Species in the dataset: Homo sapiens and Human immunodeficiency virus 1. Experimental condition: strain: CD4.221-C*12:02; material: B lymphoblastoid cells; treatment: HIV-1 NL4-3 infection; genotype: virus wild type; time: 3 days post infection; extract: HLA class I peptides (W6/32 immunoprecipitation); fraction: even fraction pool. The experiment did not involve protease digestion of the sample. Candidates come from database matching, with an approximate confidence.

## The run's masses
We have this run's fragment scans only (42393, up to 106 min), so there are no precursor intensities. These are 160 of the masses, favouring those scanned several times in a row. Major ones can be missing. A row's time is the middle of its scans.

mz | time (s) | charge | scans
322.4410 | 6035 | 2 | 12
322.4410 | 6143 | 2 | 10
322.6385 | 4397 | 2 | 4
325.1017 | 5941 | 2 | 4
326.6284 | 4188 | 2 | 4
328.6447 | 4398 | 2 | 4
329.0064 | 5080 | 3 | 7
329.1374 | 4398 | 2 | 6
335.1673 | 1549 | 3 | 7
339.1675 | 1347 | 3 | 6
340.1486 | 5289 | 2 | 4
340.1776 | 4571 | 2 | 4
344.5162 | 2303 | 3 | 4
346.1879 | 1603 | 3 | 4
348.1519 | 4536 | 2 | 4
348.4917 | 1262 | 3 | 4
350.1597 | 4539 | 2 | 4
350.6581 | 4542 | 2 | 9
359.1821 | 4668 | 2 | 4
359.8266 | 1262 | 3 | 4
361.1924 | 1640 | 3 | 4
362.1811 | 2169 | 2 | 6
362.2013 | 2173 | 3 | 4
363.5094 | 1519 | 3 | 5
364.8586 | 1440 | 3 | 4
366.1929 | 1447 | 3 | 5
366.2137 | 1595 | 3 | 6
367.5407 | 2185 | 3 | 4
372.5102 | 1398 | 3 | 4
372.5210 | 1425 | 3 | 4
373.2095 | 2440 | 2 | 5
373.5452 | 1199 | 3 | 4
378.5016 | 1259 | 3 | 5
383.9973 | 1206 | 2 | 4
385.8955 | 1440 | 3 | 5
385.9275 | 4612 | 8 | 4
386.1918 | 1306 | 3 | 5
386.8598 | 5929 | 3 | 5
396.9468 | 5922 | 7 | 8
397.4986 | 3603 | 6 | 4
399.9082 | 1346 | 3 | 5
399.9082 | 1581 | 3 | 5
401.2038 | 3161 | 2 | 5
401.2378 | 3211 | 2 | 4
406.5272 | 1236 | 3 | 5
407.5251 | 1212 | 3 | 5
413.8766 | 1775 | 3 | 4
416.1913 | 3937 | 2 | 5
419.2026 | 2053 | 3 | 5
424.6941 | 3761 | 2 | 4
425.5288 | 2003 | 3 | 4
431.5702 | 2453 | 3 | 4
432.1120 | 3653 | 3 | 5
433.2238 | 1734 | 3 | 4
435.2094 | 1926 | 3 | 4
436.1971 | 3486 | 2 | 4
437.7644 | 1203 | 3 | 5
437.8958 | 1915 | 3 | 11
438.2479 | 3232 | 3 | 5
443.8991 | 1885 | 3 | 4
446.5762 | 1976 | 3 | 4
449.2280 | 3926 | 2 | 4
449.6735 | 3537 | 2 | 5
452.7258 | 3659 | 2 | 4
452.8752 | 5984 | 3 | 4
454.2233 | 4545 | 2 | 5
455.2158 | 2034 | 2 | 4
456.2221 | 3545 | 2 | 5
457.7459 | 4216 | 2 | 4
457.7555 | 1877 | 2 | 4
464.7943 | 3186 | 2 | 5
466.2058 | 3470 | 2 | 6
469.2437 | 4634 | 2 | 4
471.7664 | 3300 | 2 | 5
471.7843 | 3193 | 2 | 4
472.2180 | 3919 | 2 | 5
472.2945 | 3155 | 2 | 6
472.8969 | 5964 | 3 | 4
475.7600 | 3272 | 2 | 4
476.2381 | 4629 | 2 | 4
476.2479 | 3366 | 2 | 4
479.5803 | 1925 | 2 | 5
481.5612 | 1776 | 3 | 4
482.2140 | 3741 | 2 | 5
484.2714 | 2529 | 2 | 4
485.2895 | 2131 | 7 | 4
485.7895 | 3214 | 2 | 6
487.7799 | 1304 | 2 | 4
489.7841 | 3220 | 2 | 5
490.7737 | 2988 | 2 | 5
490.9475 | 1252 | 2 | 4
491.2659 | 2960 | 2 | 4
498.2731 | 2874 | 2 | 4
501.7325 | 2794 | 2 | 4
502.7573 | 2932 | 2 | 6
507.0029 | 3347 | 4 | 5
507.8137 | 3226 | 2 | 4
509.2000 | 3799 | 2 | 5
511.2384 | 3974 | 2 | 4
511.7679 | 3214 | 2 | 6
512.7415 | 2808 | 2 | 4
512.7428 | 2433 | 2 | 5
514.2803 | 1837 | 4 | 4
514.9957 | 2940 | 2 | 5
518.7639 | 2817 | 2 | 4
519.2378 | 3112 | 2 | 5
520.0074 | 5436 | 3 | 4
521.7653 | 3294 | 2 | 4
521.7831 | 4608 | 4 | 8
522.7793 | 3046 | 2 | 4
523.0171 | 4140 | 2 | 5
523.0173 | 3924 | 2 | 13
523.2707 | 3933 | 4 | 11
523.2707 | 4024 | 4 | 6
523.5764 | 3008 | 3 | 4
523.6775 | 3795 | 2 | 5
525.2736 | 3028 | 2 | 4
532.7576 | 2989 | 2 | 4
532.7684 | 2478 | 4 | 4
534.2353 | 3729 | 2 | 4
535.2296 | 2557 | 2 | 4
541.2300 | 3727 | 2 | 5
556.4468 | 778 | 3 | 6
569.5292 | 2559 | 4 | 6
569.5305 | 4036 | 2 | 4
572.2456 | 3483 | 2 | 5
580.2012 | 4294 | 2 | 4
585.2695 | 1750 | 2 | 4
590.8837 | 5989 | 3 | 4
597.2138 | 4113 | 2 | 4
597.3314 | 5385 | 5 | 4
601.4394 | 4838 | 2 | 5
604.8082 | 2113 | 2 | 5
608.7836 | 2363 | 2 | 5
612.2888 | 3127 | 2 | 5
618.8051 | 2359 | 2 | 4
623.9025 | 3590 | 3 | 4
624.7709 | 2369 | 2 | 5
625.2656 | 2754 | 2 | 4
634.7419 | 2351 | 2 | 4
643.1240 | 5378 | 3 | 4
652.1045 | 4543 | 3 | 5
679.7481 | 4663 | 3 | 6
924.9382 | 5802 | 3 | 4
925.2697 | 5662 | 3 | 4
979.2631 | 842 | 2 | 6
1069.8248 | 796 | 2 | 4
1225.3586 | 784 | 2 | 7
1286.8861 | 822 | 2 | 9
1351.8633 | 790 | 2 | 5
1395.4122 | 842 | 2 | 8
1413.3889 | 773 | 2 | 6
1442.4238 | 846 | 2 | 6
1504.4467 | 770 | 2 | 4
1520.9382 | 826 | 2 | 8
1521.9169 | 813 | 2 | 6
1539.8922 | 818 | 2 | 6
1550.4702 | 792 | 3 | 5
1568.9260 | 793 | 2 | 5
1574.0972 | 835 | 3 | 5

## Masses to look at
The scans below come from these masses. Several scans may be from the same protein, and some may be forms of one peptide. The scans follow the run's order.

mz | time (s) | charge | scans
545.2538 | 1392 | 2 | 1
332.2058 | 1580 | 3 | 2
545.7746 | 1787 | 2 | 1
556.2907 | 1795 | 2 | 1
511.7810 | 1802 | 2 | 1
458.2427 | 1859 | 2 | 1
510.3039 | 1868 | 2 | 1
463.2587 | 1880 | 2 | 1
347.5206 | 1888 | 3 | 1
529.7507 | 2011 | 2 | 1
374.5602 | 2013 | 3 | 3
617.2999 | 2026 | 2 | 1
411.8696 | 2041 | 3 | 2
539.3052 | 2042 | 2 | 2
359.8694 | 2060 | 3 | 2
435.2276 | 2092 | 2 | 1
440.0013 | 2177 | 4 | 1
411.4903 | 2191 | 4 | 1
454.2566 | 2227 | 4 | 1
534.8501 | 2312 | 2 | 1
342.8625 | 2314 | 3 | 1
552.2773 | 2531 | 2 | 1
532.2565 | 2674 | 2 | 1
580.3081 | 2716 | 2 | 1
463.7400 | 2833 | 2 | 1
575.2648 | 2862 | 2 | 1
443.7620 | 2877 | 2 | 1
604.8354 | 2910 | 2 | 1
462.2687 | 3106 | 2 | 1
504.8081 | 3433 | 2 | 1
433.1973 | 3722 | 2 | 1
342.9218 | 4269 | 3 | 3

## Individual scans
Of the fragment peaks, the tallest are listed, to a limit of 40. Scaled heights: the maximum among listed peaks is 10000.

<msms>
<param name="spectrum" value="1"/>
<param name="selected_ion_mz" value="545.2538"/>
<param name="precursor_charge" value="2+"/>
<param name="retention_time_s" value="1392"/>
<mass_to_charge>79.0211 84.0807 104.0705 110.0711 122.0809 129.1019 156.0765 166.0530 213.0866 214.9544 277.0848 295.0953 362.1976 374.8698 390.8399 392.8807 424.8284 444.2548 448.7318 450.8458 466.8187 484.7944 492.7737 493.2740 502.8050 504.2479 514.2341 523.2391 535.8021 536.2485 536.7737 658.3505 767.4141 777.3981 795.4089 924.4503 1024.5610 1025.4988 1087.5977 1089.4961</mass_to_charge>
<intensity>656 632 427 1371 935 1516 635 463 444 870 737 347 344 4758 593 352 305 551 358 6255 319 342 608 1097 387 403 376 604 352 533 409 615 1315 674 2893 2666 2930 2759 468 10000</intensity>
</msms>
Annotation: 166.0530 y1 +M[Oxidation], 295.0953 y2 +E, 658.3505 b6, 795.4089 b7 +H, 924.4503 b8 +E, 277.0848 y2-H2O, 777.3981 b7-H2O, 767.4141 a7, 536.2485 parent-H2O(2+), 1089.4961 parent, 110.0711 imm H
Peptide matches: {"TTRTPTHEM[Oxidation]": "90%"}
Protein: Phosphatidylinositol-binding clathrin assembly protein (PICALM, Q13492)

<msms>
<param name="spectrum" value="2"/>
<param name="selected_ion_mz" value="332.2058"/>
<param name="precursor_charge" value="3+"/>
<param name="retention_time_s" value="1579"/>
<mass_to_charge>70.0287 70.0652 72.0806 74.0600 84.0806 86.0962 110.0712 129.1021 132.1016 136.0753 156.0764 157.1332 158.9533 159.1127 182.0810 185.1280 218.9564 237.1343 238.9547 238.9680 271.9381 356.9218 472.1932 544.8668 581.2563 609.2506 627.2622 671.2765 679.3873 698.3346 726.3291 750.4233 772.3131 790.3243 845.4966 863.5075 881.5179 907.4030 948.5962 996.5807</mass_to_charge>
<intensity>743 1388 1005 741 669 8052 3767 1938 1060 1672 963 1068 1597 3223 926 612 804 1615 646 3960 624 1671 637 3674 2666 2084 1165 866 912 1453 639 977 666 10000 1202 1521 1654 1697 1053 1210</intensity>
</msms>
Annotation: 132.1016 y1 +L, 881.5179 y8, 185.1280 b2 +LA, 863.5075 b8, 845.4966 b8-H2O, 157.1332 a2, 70.0652 imm P, 74.0600 imm T, 84.0806 imm K-NH3, 86.0962 imm L/I, 110.0712 imm H
Peptide matches: {"LAKKPHTSL": "50%", "IPPSRQALL": "10%"}
Protein: Phosphatidylinositol-binding clathrin assembly protein (PICALM, Q13492), if the peptide is right

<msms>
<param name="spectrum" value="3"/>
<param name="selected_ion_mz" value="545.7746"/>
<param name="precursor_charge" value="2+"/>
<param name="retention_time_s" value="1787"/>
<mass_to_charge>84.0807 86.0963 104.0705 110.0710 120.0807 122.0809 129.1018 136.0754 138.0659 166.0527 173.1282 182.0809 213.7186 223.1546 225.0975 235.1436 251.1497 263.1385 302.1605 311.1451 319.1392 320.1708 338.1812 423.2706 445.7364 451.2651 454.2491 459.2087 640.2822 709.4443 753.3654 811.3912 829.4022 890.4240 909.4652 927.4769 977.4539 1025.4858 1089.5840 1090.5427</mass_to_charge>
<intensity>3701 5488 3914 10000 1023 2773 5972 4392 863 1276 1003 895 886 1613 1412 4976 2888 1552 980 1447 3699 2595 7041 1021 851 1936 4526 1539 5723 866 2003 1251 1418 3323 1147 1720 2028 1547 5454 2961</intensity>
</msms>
Annotation: 182.0809 y1 +Y, 319.1392 y2 +H, 640.2822 y5 +PSH, 753.3654 y6 +L, 890.4240 y7 +H, 977.4539 y8 +S, 338.1812 b3 +LSH, 451.2651 b4 +L, 909.4652 b8, 320.1708 b3-H2O, 173.1282 a2, 423.2706 a4, 1090.5427 parent, 223.1546 int. HL-CO, 225.0975 int. SH, 251.1497 int. HL, 459.2087 int. PSHH, 86.0963 imm L/I, 110.0710 imm H, 136.0754 imm Y
Peptide matches: {"LSHLPSHHY": "99%"}
Protein: Cell division cycle protein 27 homolog (CDC27, P30260)

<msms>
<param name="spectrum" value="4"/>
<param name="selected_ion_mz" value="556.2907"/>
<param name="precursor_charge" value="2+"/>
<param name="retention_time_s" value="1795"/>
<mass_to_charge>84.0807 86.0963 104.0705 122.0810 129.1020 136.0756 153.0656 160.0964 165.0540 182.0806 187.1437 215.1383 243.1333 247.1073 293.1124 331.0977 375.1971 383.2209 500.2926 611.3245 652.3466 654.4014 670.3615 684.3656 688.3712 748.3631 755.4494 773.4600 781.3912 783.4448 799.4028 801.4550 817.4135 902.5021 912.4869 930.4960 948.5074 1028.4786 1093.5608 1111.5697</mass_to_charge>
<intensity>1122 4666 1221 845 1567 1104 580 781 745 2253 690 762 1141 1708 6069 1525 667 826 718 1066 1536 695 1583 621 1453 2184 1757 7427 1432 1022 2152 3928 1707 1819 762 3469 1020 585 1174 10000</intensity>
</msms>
Annotation: 182.0806 y1 +Y, 500.2926 b4, 688.3712 b6 +ST, 801.4550 b7 +I, 930.4960 b8 +E, 293.1124 y2-H2O, 670.3615 b6-H2O, 783.4448 b7-H2O, 912.4869 b8-H2O, 773.4600 a7, 902.5021 a8, 1111.5697 parent, 84.0807 imm K-NH3, 86.0963 imm L/I, 136.0756 imm Y
Peptide matches: {"RTKNSTIEY": "99%"}
Protein: T-lymphocyte activation antigen CD86 (CD86, P42081)

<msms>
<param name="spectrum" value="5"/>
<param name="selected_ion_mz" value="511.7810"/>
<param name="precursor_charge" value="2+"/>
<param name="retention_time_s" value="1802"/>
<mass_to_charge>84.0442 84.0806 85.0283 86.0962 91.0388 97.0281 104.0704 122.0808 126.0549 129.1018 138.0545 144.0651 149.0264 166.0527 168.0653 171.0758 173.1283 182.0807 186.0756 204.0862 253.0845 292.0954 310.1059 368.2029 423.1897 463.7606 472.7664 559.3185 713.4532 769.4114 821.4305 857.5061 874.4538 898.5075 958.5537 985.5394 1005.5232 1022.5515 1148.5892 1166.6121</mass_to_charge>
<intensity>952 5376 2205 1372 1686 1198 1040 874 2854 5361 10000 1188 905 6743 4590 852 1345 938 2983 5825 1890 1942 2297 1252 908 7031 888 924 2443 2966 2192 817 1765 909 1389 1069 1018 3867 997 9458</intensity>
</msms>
Annotation: 166.0527 y1 +M[Oxidation], 253.0845 y2 +S, 310.1059 y3 +G, 423.1897 y4 +I, 713.4532 b6, 857.5061 b8 +GS, 292.0954 y3-H2O, 1022.5515 parent, 84.0442 imm E-H2O, 84.0806 imm K-NH3, 86.0962 imm L/I
Peptide matches: {"KTKELIGSM[Oxidation]": "99%"}
Protein: U3 small nucleolar RNA-associated protein 18 homolog (UTP18, Q9Y5J1)

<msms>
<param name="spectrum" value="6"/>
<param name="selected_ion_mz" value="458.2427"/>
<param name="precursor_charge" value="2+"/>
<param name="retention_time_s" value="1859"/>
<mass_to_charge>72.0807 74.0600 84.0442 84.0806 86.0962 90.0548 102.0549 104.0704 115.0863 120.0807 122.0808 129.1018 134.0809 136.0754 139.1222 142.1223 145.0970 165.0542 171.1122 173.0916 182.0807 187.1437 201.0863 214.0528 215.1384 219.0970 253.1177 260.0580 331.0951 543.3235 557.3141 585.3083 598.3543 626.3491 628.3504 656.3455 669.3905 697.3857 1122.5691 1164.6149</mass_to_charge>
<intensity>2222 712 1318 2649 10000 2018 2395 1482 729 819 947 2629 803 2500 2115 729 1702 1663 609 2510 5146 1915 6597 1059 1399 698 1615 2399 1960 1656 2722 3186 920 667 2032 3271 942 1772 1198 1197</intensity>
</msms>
Annotation: 90.0548 y1 +A, 219.0970 y2 +E, 215.1384 b2 +IT, 626.3491 b6, 697.3857 b7 +A, 201.0863 y2-H2O, 187.1437 a2, 598.3543 a6, 669.3905 a7, 74.0600 imm T, 84.0442 imm E-H2O, 84.0806 imm K-NH3, 86.0962 imm L/I, 102.0549 imm E
Peptide matches: {"ITKDPAAEA": "98%"}
Protein: Dolichyl-diphosphooligosaccharide--protein glycosyltransferase subunit 1 (RPN1, P04843)

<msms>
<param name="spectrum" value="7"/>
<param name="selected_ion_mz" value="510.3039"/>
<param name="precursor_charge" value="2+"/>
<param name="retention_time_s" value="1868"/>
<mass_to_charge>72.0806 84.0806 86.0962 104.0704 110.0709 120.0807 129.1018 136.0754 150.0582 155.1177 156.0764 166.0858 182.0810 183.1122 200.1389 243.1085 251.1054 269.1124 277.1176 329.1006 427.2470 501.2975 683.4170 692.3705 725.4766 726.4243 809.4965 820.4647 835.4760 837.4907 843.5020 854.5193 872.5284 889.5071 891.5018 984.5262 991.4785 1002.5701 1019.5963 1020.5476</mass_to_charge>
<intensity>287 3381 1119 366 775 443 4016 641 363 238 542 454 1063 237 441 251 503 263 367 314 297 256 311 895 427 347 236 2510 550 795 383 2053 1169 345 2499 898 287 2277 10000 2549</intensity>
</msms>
Annotation: 166.0858 y1 +F, 692.3705 y6, 820.4647 y7 +K, 891.5018 y8 +A, 200.1389 b2 +KA, 725.4766 b7, 854.5193 b8 +E, 277.1176 y2-H2O, 183.1122 b2-NH3, 837.4907 b8-NH3, 501.2975 parent-H2O(2+), 1019.5963 parent, 84.0806 imm K-NH3, 86.0962 imm L/I, 120.0807 imm F
Peptide matches: {"KAKARGLEF": "99%"}
Protein: Nuclear valosin-containing protein-like (NVL, O15381)

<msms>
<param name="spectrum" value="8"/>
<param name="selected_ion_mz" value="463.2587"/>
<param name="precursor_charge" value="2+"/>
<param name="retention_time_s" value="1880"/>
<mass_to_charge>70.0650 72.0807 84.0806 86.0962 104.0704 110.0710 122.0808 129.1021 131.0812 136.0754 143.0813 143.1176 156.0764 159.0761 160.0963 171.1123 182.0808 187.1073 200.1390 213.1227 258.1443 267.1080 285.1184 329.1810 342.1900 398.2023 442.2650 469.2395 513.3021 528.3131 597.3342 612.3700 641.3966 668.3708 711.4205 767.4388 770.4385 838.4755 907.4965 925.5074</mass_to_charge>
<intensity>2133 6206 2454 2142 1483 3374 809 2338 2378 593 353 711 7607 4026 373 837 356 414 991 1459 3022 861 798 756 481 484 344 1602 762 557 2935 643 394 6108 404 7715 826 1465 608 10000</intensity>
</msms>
Annotation: 156.0764 y1 +H, 285.1184 y2 +E, 398.2023 y3 +L, 469.2395 y4 +A, 597.3342 y5 +K, 668.3708 y6 +A, 767.4388 y7 +V, 838.4755 y8 +A, 159.0761 b2 +SA, 258.1443 b3 +V, 329.1810 b4 +A, 528.3131 b6 +KA, 641.3966 b7 +L, 770.4385 b8 +E, 267.1080 y2-H2O, 131.0812 a2, 925.5074 parent, 143.1176 int. AV-CO, 171.1123 int. AV, 200.1390 int. AK, 442.2650 int. KALE, 72.0807 imm V, 84.0806 imm K-NH3, 86.0962 imm L/I, 110.0710 imm H
Peptide matches: {"SAVAKALEH": "99%"}
Protein: MICOS complex subunit MIC60 (IMMT, Q16891)

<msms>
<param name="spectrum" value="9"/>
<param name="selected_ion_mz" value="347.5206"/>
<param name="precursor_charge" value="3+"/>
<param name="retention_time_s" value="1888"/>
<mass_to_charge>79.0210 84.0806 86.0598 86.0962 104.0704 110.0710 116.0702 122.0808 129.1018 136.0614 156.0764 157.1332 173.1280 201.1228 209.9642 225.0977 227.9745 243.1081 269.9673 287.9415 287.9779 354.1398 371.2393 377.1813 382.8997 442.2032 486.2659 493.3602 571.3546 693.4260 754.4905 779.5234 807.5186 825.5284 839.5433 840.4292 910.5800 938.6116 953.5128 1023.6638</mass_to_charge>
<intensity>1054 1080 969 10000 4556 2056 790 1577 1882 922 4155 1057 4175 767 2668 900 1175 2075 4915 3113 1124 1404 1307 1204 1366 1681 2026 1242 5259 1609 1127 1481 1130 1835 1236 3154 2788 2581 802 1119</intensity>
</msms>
Annotation: 156.0764 y1 +H, 243.1081 y2 +S, 442.2032 y4 +AQ, 840.4292 y7 +REI, 953.5128 y8 +I, 201.1228 b2 +SI, 486.2659 b4 +RE, 225.0977 y2-H2O, 354.1398 y3-NH3, 173.1280 a2, 86.0962 imm L/I, 110.0710 imm H
Peptide matches: {"SIREIAQSH": "99%"}
Protein: Diacylglycerol kinase delta (DGKD, Q16760)

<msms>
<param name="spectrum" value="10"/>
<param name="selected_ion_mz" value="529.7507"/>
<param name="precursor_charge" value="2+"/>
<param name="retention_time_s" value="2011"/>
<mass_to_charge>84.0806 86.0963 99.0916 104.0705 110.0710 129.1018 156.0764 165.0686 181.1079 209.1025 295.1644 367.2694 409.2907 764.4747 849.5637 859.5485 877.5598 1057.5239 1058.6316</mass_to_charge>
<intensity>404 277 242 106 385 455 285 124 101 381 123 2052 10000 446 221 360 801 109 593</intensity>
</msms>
Annotation: 156.0764 y1 +H, 110.0710 imm H
Peptide matches: {"M[Oxidation]QSNVEVVH": "60%"}
Protein: Protein NDRG1 (NDRG1, Q92597), if the peptide is right

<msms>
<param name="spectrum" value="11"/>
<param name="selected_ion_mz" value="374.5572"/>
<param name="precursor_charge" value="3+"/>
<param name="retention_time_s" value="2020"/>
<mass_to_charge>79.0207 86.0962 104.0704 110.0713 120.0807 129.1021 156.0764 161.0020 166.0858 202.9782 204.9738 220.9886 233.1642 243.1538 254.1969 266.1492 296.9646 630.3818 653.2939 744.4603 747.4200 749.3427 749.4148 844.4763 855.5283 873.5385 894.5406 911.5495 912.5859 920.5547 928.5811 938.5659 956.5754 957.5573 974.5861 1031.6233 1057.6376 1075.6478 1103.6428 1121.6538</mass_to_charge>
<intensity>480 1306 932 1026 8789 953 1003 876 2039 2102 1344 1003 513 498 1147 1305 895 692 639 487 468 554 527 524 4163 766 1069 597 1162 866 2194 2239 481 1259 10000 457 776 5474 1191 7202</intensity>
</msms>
Annotation: 166.0858 y1 +F, 974.5861 y8, 630.3818 b5, 855.5283 b7 +PK, 956.5754 b8 +T, 844.4763 y7-NH3, 957.5573 y8-NH3, 938.5659 b8-H2O, 233.1642 a2, 928.5811 a8, 1121.6538 parent, 86.0962 imm L/I, 120.0807 imm F
Peptide matches: {"FLRGRPKTF": "98%"}
Protein: Protein phosphatase methylesterase 1 (PPME1, Q9Y570)

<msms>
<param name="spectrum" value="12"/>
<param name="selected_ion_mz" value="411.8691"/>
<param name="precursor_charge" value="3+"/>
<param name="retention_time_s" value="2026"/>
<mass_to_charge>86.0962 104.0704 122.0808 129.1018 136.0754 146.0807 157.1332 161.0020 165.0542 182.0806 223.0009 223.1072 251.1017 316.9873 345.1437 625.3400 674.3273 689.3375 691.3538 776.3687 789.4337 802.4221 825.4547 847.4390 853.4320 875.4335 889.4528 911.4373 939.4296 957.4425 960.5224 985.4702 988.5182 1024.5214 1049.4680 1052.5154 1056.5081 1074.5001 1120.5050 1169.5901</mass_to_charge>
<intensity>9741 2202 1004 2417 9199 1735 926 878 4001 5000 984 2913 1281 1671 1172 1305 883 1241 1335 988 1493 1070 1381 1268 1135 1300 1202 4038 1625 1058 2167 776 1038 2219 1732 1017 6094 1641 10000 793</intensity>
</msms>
Annotation: 182.0806 y1 +Y, 345.1437 y2 +Y, 1049.4680 y8, 1120.5050 y9 +A, 674.3273 b6, 802.4221 b7 +K, 889.4528 b8 +S, 1052.5154 b9 +Y, 985.4702 y8-CH4SO, 1056.5081 y9-CH4SO, 825.4547 b8-CH4SO, 988.5182 b9-CH4SO, 157.1332 a2, 1024.5214 a9, 223.1072 int. SY-CO, 251.1017 int. SY, 86.0962 imm L/I, 136.0754 imm Y
Peptide matches: {"LARDM[Oxidation]AKSYY": "99%"}
Protein: General transcription factor 3C polypeptide 3 (GTF3C3, Q9Y5Q9)

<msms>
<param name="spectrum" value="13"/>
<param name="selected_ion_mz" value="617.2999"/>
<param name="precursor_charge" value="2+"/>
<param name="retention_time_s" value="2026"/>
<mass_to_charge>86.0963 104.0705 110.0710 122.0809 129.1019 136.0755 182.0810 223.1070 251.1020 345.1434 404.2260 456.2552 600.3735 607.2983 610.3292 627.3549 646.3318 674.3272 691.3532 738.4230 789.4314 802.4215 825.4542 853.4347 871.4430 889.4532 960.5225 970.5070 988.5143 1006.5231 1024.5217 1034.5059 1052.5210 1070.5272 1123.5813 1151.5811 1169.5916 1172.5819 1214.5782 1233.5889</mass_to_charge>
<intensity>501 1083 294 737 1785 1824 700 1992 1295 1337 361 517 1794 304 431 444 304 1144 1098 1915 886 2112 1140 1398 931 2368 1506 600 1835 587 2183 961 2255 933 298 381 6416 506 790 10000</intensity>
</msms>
The same neutral mass as scan 12, at another charge and at about the same time. Shared peaks include scan 12's b6, b7, b8, b9, y1 and y2.
Annotation: 182.0810 y1 +Y, 345.1434 y2 +Y, 456.2552 b4, 674.3272 b6 +M[Oxidation]A, 802.4215 b7 +K, 889.4532 b8 +S, 1052.5210 b9 +Y, 610.3292 b6-CH4SO, 738.4230 b7-CH4SO, 825.4542 b8-CH4SO, 871.4430 b8-H2O, 988.5143 b9-CH4SO, 1034.5059 b9-H2O, 646.3318 a6, 1024.5217 a9, 1233.5889 parent, 86.0963 imm L/I, 136.0755 imm Y
Peptide matches: {"LARDM[Oxidation]AKSYY": "99%"}
Protein: General transcription factor 3C polypeptide 3 (GTF3C3, Q9Y5Q9)

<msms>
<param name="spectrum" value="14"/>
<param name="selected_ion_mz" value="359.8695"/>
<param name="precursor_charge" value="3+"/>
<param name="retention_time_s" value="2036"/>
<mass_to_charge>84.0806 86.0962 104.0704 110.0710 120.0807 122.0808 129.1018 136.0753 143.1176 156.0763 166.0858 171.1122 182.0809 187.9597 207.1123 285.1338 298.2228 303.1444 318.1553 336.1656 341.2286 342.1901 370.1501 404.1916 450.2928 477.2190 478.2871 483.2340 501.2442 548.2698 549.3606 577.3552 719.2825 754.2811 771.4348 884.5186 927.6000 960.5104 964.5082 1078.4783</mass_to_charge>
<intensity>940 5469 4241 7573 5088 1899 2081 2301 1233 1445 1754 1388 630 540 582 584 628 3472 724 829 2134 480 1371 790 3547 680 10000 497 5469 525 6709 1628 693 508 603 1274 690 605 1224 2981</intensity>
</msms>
Annotation: 166.0858 y1 +F, 303.1444 y2 +H, 404.1916 y3 +T, 501.2442 y4 +P, 964.5082 y8, 341.2286 b3 +LAR, 478.2871 b4 +H, 577.3552 b5 +V, 285.1338 y2-H2O, 483.2340 y4-H2O, 450.2928 a4, 549.3606 a5, 318.1553 int. PTH-H2O, 336.1656 int. PTH, 86.0962 imm L/I, 110.0710 imm H, 120.0807 imm F
Peptide matches: {"LARHVPTHF": "99%"}
Protein: Zinc finger protein AEBP2 (AEBP2, Q6ZN18)

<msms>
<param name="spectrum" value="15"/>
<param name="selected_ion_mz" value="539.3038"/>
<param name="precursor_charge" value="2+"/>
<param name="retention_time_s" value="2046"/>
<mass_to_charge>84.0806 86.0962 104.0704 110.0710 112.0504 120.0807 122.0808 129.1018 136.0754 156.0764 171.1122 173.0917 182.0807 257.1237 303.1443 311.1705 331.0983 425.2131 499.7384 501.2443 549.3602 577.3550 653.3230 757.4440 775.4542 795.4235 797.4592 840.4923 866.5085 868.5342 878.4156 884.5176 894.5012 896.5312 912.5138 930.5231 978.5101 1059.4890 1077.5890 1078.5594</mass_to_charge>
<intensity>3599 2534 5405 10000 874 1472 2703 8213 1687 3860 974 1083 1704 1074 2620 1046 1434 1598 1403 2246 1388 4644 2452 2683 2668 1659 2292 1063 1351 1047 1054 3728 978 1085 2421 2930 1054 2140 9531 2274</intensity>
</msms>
Same neutral mass as scan 14, at another charge and at about the same time. The peaks in common include that scan's b5, y2 and y4.
Annotation: 303.1443 y2 +HF, 501.2443 y4 +PT, 577.3550 b5, 775.4542 b7 +PT, 912.5138 b8 +H, 757.4440 b7-H2O, 894.5012 b8-H2O, 549.3602 a5, 884.5176 a8, 1077.5890 parent, 86.0962 imm L/I, 110.0710 imm H, 120.0807 imm F
Peptide matches: {"LARHVPTHF": "90%"}
Protein: Zinc finger protein AEBP2 (AEBP2, Q6ZN18)

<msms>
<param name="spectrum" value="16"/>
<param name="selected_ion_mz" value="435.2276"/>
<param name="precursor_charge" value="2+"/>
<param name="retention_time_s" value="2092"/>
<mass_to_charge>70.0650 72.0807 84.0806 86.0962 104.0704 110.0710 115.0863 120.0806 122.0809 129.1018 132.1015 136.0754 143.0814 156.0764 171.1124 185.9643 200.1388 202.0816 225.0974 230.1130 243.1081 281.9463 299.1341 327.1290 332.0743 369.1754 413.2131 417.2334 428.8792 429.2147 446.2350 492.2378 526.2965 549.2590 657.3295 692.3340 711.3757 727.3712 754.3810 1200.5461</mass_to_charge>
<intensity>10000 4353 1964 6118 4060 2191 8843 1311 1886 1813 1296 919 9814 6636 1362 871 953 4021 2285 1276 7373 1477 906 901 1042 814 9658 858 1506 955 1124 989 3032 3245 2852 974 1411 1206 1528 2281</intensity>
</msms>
Annotation: 156.0764 y1 +H, 243.1081 y2 +S, 413.2131 y4 +GI, 526.2965 y5 +I, 727.3712 y7 +SN, 143.0814 b2 +AA, 230.1130 b3 +S, 225.0974 y2-H2O, 327.1290 b4-NH3, 115.0863 a2, 171.1124 int. IG, 202.0816 int. SN, 86.0962 imm L/I, 110.0710 imm H
Peptide matches: {"AASNIGISH": "99%"}
Protein: Histone acetyltransferase KAT6B (KAT6B, Q8WYB5)

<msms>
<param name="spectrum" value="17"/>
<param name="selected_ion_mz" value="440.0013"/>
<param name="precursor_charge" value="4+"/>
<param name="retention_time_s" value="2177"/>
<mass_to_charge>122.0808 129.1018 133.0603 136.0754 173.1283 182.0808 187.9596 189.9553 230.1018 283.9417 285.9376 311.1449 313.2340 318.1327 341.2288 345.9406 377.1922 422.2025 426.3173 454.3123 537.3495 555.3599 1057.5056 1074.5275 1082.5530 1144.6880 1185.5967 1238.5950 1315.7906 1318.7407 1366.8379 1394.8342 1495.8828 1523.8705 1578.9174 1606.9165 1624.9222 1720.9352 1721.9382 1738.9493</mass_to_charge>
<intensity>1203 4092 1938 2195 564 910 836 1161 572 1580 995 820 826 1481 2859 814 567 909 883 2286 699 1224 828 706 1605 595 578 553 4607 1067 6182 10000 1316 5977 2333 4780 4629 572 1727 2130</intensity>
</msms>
Annotation: 133.0603 y1 +N, 1074.5275 y9, 341.2288 b3 +RAI, 454.3123 b4 +I, 555.3599 b5 +T, 1144.6880 b10, 1394.8342 b12 +IH, 1523.8705 b13 +E, 1624.9222 b14 +T, 1057.5056 y9-NH3, 1185.5967 y10-NH3, 537.3495 b5-H2O, 1606.9165 b14-H2O, 313.2340 a3, 426.3173 a4, 1366.8379 a12, 1495.8828 a13
Peptide matches: {"RAIITKSFARIHETN": "99%"}
Protein: Aconitate hydratase, mitochondrial (ACO2, Q99798)

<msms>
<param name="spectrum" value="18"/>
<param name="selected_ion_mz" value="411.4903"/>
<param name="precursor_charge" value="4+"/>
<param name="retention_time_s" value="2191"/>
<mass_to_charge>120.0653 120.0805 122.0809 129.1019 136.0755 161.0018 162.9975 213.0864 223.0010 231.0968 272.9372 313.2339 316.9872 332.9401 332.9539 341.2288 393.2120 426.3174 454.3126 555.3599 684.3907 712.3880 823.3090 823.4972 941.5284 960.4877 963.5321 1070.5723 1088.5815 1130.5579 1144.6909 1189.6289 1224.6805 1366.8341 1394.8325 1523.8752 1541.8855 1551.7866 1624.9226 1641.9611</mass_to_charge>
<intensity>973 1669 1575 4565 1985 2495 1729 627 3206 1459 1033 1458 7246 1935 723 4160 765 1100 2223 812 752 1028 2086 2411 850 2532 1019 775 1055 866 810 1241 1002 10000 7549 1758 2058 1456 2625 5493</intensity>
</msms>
Relative to scan 17, the neutral mass is about 114.04 Da lighter. The peaks in common include scan 17's b3, b4, b5, b10, b12 and b13. Moved by the same mass: scan 17's y9 to 960.4877 (y8 here).
Annotation: 120.0653 y1 +T, 960.4877 y8, 1088.5815 y9 +K, 1189.6289 y10 +T, 341.2288 b3 +RAI, 454.3126 b4 +I, 555.3599 b5 +T, 1144.6909 b10, 1394.8325 b12 +IH, 1523.8752 b13 +E, 231.0968 y2-H2O, 1070.5723 y9-H2O, 313.2339 a3, 426.3174 a4, 1366.8341 a12, 120.0805 imm F
Peptide matches: {"RAIITKSFARIHET": "99%"}
Protein: Aconitate hydratase, mitochondrial (ACO2, Q99798)

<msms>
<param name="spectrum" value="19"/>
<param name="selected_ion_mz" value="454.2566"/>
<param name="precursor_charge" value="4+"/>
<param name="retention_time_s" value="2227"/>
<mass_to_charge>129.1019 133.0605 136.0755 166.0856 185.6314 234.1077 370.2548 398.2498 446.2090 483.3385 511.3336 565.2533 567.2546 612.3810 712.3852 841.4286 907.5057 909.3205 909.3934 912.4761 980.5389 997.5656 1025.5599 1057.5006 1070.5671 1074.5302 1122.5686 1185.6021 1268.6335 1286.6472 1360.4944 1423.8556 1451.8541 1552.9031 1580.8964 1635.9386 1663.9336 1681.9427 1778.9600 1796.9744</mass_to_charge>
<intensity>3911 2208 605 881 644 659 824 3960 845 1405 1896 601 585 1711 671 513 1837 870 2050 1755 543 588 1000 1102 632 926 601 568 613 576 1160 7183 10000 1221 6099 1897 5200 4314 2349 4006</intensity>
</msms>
Relative to scan 17, this peptide measures about 57.02 Da heavier. Recurring here: scan 17's y1 and y9. Shifted by that mass: that scan's b3 to 398.2498 (b4 here), b4 to 511.3336 (b5 here), b5 to 612.3810 (b6 here), b12 to 1451.8541 (b13 here), b13 to 1580.8964 (b14 here).
Annotation: 133.0605 y1 +N, 234.1077 y2 +T, 1074.5302 y9, 398.2498 b4, 511.3336 b5 +I, 612.3810 b6 +T, 1451.8541 b13, 1580.8964 b14 +E, 1681.9427 b15 +T, 1057.5006 y9-NH3, 1185.6021 y10-NH3, 1286.6472 y11-NH3, 1663.9336 b15-H2O, 370.2548 a4, 483.3385 a5, 1423.8556 a13, 1552.9031 a14, 907.5057 parent(2+)
Peptide matches: {"GRAIITKSFARIHETN": "90%"}
Protein: Aconitate hydratase, mitochondrial (ACO2, Q99798)

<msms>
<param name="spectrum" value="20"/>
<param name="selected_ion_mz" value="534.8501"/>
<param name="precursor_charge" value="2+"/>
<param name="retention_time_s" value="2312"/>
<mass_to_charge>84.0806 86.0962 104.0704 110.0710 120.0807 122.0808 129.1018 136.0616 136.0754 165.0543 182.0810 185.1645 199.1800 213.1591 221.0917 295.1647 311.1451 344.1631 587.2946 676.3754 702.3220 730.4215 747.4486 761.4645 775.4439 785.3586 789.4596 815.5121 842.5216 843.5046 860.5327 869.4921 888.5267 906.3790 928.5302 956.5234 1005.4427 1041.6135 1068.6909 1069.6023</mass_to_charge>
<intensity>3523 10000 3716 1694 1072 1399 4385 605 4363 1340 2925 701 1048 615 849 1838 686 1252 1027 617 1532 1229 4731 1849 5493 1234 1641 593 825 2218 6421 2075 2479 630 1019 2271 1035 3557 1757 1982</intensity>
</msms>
Annotation: 842.5216 y7, 199.1800 a2, 1068.6909 parent, 84.0806 imm K-NH3, 86.0962 imm L/I, 110.0710 imm H, 120.0807 imm F
Peptide matches: {"IIKKVIAHF": "60%"}
Protein: VPS35 endosomal protein-sorting factor-like (VPS35L, Q7Z3J2), if the peptide is right

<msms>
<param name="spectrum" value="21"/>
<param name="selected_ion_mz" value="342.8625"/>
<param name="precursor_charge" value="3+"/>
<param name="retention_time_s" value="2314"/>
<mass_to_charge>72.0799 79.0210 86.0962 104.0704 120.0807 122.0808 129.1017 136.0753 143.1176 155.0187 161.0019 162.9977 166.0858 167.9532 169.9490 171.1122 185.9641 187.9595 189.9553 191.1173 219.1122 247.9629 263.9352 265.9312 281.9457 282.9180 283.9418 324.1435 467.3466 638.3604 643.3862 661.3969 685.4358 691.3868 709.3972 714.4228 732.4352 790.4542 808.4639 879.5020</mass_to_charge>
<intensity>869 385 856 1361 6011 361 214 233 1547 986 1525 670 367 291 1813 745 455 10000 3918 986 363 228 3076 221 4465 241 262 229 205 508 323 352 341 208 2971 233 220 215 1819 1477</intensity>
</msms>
Annotation: 166.0858 y1 +F, 638.3604 y5, 709.3972 y6 +A, 808.4639 y7 +V, 879.5020 y8 +A, 219.1122 b2 +FA, 691.3868 y6-H2O, 790.4542 y7-H2O, 191.1173 a2, 72.0799 imm V, 120.0807 imm F
Peptide matches: {"FAVASRKTF": "99%"}
Protein: Protein disulfide-isomerase A3 (PDIA3, P30101)

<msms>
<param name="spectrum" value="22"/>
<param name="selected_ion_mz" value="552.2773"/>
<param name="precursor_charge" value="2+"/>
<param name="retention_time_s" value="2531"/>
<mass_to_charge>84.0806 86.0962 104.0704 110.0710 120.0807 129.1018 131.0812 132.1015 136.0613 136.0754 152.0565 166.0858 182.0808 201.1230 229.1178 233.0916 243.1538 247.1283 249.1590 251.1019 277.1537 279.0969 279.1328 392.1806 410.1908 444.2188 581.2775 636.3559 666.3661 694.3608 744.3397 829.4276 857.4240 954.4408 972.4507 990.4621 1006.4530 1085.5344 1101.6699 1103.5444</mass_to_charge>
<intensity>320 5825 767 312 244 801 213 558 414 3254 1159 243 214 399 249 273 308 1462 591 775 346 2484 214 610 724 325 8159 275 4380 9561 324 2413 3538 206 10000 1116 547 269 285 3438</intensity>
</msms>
Annotation: 132.1015 y1 +L, 247.1283 y2 +D, 410.1908 y3 +Y, 444.2188 b4, 581.2775 b5 +H, 694.3608 b6 +I, 857.4240 b7 +Y, 972.4507 b8 +D, 229.1178 y2-H2O, 392.1806 y3-H2O, 954.4408 b8-H2O, 131.0812 a2, 666.3661 a6, 829.4276 a7, 1103.5444 parent, 249.1590 int. IY-CO, 251.1019 int. YD-CO, 277.1537 int. IY, 279.0969 int. YD, 86.0962 imm L/I, 110.0710 imm H, 136.0754 imm Y
Peptide matches: {"SAREHIYDL": "99%"}
Protein: Clathrin interactor 1 (CLINT1, Q14677)

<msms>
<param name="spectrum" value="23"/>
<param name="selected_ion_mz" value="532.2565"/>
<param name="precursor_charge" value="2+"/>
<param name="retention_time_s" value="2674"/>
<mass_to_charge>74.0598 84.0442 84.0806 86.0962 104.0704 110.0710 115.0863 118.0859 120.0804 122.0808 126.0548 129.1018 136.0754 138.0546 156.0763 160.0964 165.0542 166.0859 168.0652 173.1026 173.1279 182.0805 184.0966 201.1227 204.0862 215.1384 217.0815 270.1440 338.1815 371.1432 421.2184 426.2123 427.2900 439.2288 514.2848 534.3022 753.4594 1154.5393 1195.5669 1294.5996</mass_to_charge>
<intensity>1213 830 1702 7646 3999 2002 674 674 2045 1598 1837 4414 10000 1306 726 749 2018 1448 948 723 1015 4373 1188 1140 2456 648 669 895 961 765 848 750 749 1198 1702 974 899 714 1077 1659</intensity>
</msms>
Annotation: 182.0805 y1 +Y, 201.1227 b2 +SI, 338.1815 b3 +H, 439.2288 b4 +T, 421.2184 b4-H2O, 534.3022 b5-H2O, 173.1279 a2, 215.1384 int. TI, 217.0815 int. TD, 74.0598 imm T, 86.0962 imm L/I, 110.0710 imm H, 136.0754 imm Y
Peptide matches: {"SIHTITDNY": "99%"}
Protein: Phosphatidylinositol N-acetylglucosaminyltransferase subunit P (PIGP, P57054)

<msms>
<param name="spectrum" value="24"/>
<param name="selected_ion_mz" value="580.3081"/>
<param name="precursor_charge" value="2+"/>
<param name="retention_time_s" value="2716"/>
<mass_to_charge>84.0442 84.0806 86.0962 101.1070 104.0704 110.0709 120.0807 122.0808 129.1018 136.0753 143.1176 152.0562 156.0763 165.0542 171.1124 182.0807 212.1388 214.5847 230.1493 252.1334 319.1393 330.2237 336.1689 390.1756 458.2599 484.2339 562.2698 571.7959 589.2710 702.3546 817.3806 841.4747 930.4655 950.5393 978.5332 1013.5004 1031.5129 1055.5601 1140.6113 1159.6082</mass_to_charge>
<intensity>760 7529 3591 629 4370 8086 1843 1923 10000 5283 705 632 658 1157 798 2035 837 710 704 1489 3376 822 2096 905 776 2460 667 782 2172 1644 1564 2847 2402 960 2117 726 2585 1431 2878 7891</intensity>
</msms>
Annotation: 182.0807 y1 +Y, 319.1393 y2 +H, 390.1756 y3 +A, 589.2710 y6 +GAA, 702.3546 y7 +L, 817.3806 y8 +D, 930.4655 y9 +I, 1031.5129 y10 +T, 230.1493 b2 +KT, 458.2599 b4 +ID, 841.4747 b9, 978.5332 b10 +H, 1013.5004 y10-H2O, 212.1388 b2-H2O, 101.1070 a1, 950.5393 a10, 571.7959 parent-NH3(2+), 1159.6082 parent, 143.1176 int. LG-CO, 171.1124 int. LG, 84.0806 imm K-NH3, 86.0962 imm L/I, 110.0709 imm H, 136.0753 imm Y
Peptide matches: {"KTIDLGAAAHY": "99%"}
Protein: Clathrin interactor 1 (CLINT1, Q14677)

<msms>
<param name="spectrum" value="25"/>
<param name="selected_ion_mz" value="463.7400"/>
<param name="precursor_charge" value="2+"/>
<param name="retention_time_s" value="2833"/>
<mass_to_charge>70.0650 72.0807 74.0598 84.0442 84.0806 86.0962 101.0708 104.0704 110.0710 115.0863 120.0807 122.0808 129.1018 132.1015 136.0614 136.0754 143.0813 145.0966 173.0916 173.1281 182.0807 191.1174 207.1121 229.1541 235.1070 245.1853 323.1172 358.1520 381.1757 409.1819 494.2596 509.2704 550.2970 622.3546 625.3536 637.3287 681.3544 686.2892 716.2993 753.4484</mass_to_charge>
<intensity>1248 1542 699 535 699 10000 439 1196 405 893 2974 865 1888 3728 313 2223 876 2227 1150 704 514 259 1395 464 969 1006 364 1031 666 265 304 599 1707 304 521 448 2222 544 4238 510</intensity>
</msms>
Annotation: 132.1015 y1 +L, 229.1541 y2 +P, 550.2970 y5 +PSH, 637.3287 y6 +S, 143.0813 b2 +AA, 115.0863 a2, 207.1121 int. FS-CO, 235.1070 int. FS, 409.1819 int. SPSH, 70.0650 imm P, 86.0962 imm L/I, 110.0710 imm H, 120.0807 imm F
Peptide matches: {"AAFSPSHPL": "98%"}
Protein: Calmodulin-regulated spectrin-associated protein 1 (CAMSAP1, Q5T5Y3)

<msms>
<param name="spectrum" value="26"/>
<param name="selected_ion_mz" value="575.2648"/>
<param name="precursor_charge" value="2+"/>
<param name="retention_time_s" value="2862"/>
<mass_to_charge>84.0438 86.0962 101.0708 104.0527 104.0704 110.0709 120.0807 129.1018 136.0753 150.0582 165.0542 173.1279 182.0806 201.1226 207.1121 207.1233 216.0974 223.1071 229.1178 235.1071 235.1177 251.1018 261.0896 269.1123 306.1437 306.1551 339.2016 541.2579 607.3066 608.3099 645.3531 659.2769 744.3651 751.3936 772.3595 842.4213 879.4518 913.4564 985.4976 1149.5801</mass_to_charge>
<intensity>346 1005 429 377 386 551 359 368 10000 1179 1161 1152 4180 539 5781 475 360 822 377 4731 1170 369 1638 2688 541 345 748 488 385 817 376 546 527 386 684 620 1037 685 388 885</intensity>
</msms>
Annotation: 150.0582 y1 +M, 659.2769 b5, 772.3595 b6 +I, 261.0896 y2-H2O, 744.3651 a6, 84.0438 imm E-H2O, 86.0962 imm L/I, 101.0708 imm Q, 104.0527 imm M, 110.0709 imm H, 136.0753 imm Y
Peptide matches: {"YTHEQIVEM": "90%"}
Protein: DDB1- and CUL4-associated factor 1 (DCAF1, Q9Y4B6)

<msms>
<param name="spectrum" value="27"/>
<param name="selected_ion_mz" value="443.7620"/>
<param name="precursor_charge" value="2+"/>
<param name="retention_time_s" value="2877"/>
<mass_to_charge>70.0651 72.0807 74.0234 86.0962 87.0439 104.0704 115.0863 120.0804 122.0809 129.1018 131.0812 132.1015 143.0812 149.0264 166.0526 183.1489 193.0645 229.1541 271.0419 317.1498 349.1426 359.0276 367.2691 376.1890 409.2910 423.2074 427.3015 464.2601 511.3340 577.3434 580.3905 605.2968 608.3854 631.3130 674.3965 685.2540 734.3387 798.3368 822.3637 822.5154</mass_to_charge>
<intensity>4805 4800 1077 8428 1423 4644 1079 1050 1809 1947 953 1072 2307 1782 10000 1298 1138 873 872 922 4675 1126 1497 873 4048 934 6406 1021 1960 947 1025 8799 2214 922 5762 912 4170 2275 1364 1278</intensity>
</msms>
Annotation: 166.0526 y1 +M[Oxidation], 376.1890 y3 +PI, 143.0812 b2 +AA, 511.3340 b5 +RVL, 608.3854 b6 +P, 115.0863 a2, 580.3905 a6, 70.0651 imm P, 72.0807 imm V, 86.0962 imm L/I
Peptide matches: {"AARVLPIM[Oxidation]": "95%"}
Protein: Serine/threonine-protein phosphatase 2A 56 kDa regulatory subunit delta isoform (PPP2R5D, Q14738)

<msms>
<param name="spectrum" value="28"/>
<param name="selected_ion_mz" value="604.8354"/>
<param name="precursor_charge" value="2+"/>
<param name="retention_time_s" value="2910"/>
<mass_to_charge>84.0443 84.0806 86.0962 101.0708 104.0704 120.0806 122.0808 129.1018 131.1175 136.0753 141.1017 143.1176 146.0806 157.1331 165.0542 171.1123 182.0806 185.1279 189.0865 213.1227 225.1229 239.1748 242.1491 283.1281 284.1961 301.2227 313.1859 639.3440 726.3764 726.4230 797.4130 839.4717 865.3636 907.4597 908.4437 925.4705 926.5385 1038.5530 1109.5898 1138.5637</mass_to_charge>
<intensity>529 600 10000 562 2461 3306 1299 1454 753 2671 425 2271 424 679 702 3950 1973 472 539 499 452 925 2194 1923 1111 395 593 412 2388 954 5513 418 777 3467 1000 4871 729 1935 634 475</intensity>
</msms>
Annotation: 182.0806 y1 +Y, 283.1281 y2 +T, 639.3440 y5 +RIS, 726.3764 y6 +S, 797.4130 y7 +A, 925.4705 y8 +Q, 1038.5530 y9 +I, 1109.5898 y10 +A, 171.1123 b2 +VA, 284.1961 b3 +I, 726.4230 b7, 926.5385 b9 +IS, 907.4597 y8-H2O, 908.4437 y8-NH3, 143.1176 a2, 157.1331 int. AI-CO, 185.1279 int. AI, 189.0865 int. ST, 242.1491 int. IQ, 313.1859 int. AIQ, 84.0443 imm Q-NH3, 86.0962 imm L/I, 101.0708 imm Q, 136.0753 imm Y
Peptide matches: {"VAIQASRISTY": "99%"}
Protein: Solute carrier family 41 member 2 (SLC41A2, Q96JW4)

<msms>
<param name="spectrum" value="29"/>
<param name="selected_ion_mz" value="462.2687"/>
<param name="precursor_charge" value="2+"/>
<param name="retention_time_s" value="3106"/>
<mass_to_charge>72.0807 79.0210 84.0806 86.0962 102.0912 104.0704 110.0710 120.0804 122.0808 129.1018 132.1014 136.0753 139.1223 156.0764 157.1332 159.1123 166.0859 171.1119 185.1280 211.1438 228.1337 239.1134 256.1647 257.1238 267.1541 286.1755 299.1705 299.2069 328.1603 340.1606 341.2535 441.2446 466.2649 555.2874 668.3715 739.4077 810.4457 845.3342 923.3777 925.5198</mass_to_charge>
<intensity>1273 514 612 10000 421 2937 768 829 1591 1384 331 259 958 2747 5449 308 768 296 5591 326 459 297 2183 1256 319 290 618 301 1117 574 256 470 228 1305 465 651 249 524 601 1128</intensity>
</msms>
Annotation: 156.0764 y1 +H, 257.1238 y2 +T, 328.1603 y3 +A, 441.2446 y4 +I, 555.2874 y5 +N, 668.3715 y6 +L, 739.4077 y7 +A, 810.4457 y8 +A, 185.1280 b2 +LA, 256.1647 b3 +A, 239.1134 y2-H2O, 466.2649 b5-NH3, 157.1332 a2, 228.1337 int. LN, 286.1755 int. IAT, 299.1705 int. ALN, 86.0962 imm L/I, 110.0710 imm H
Peptide matches: {"LAALNIATH": "99%"}
Protein: tRNA (cytidine(32)/guanosine(34)-2'-O)-methyltransferase (FTSJ1, Q9UET6)

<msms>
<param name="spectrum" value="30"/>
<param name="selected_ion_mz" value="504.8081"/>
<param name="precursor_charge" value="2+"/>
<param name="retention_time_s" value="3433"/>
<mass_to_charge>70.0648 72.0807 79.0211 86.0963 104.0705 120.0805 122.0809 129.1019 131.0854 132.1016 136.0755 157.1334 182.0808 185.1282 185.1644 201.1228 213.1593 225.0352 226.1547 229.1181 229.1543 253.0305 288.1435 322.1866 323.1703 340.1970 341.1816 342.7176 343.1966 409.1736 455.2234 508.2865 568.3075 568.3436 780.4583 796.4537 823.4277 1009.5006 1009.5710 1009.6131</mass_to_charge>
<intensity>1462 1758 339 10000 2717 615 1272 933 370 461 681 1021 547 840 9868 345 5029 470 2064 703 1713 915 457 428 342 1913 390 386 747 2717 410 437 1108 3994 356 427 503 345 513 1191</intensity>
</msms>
Annotation: 132.1016 y1 +L, 229.1543 y2 +P, 343.1966 y3 +N, 568.3436 y5 +PK, 796.4537 y7 +ID, 213.1593 b2 +IV, 780.4583 b7, 185.1644 a2, 201.1228 int. ID-CO, 226.1547 int. PK, 229.1181 int. ID, 340.1970 int. PKN, 341.1816 int. DPK, 455.2234 int. DPKN, 70.0648 imm P, 72.0807 imm V, 86.0963 imm L/I
Peptide matches: {"IVIDPKNPL": "99%"}
Protein: Cell division cycle protein 27 homolog (CDC27, P30260)

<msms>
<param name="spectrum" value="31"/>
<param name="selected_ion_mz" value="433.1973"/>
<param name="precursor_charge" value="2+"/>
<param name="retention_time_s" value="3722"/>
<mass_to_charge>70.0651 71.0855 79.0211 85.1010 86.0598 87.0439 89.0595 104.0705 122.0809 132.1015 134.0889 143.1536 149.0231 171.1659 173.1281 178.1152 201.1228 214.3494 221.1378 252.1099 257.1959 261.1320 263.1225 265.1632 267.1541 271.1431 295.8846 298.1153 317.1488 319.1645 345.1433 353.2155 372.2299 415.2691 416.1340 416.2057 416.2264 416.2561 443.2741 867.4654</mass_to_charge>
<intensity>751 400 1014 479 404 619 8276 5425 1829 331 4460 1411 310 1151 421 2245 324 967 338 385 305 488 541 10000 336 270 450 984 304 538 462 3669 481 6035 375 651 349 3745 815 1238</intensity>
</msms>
Annotation: none made
Peptide matches: no confident match

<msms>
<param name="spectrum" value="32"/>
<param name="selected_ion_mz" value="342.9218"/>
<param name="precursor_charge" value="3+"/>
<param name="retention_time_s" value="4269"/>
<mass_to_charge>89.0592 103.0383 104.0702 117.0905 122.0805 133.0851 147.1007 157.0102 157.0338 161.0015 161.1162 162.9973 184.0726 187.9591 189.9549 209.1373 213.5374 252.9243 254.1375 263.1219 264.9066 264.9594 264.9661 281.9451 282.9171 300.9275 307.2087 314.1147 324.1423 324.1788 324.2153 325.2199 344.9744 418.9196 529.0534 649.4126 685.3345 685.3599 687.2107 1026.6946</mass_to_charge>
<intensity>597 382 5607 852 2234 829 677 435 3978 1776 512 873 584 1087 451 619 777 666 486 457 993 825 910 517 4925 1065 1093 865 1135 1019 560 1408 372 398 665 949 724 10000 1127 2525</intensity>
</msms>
Annotation: none made
Peptide matches: no reliable match

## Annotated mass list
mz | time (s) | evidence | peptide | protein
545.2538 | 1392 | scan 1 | TTRTPTHEM[Oxidation] | PICALM
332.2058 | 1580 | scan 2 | LAKKPHTSL (uncertain) | PICALM, if the peptide is right
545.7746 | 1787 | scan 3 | LSHLPSHHY | CDC27
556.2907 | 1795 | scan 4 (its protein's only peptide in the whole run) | RTKNSTIEY | CD86 (rests on one peptide)
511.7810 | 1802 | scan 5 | KTKELIGSM[Oxidation] | UTP18
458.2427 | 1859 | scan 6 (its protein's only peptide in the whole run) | ITKDPAAEA | RPN1 (rests on one peptide)
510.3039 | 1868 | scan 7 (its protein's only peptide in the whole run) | KAKARGLEF | NVL (rests on one peptide)
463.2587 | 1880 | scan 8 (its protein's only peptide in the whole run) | SAVAKALEH | IMMT (rests on one peptide)
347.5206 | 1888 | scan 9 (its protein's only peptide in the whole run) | SIREIAQSH | DGKD (rests on one peptide)
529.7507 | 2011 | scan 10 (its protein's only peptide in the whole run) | M[Oxidation]QSNVEVVH (uncertain) | NDRG1, if the peptide is right (rests on one peptide)
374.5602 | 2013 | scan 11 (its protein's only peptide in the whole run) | FLRGRPKTF | PPME1 (rests on one peptide)
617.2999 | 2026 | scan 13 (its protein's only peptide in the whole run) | LARDM[Oxidation]AKSYY | GTF3C3 (rests on one peptide)
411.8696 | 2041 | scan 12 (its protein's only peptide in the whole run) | LARDM[Oxidation]AKSYY | GTF3C3 (rests on one peptide)
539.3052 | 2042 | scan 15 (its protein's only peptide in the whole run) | LARHVPTHF | AEBP2 (rests on one peptide)
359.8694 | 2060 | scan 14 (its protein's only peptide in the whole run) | LARHVPTHF | AEBP2 (rests on one peptide)
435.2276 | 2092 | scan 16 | AASNIGISH | KAT6B
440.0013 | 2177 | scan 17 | RAIITKSFARIHETN | ACO2
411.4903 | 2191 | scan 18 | RAIITKSFARIHET | ACO2
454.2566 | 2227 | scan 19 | GRAIITKSFARIHETN | ACO2
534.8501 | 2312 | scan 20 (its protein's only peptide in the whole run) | IIKKVIAHF (uncertain) | VPS35L, if the peptide is right (rests on one peptide)
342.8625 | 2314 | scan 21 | FAVASRKTF | PDIA3
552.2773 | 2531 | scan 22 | SAREHIYDL | CLINT1
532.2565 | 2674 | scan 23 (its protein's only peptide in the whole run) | SIHTITDNY | PIGP (rests on one peptide)
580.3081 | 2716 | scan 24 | KTIDLGAAAHY | CLINT1
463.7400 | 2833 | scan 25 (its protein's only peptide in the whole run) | AAFSPSHPL | CAMSAP1 (rests on one peptide)
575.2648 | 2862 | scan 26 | YTHEQIVEM | DCAF1
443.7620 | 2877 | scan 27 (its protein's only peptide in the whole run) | AARVLPIM[Oxidation] | PPP2R5D (rests on one peptide)
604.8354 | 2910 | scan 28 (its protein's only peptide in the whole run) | VAIQASRISTY | SLC41A2 (rests on one peptide)
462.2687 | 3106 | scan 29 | LAALNIATH | FTSJ1
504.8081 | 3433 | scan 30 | IVIDPKNPL | CDC27
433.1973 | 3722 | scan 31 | unknown | -
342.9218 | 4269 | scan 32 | unknown | -

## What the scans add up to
- Scans 3 and 30: 2 peptides of Cell division cycle protein 27 homolog (CDC27, P30260). These scans cover residues 488-496 and 696-704 of its 824 residues.
- Scans 17, 18 and 19: 3 peptides of Aconitate hydratase, mitochondrial (ACO2, Q99798). These scans cover residues 683-698 of its 780 residues.
- Scans 22 and 24: 2 peptides of Clathrin interactor 1 (CLINT1, Q14677). These scans cover residues 100-108 and 283-293 of its 625 residues.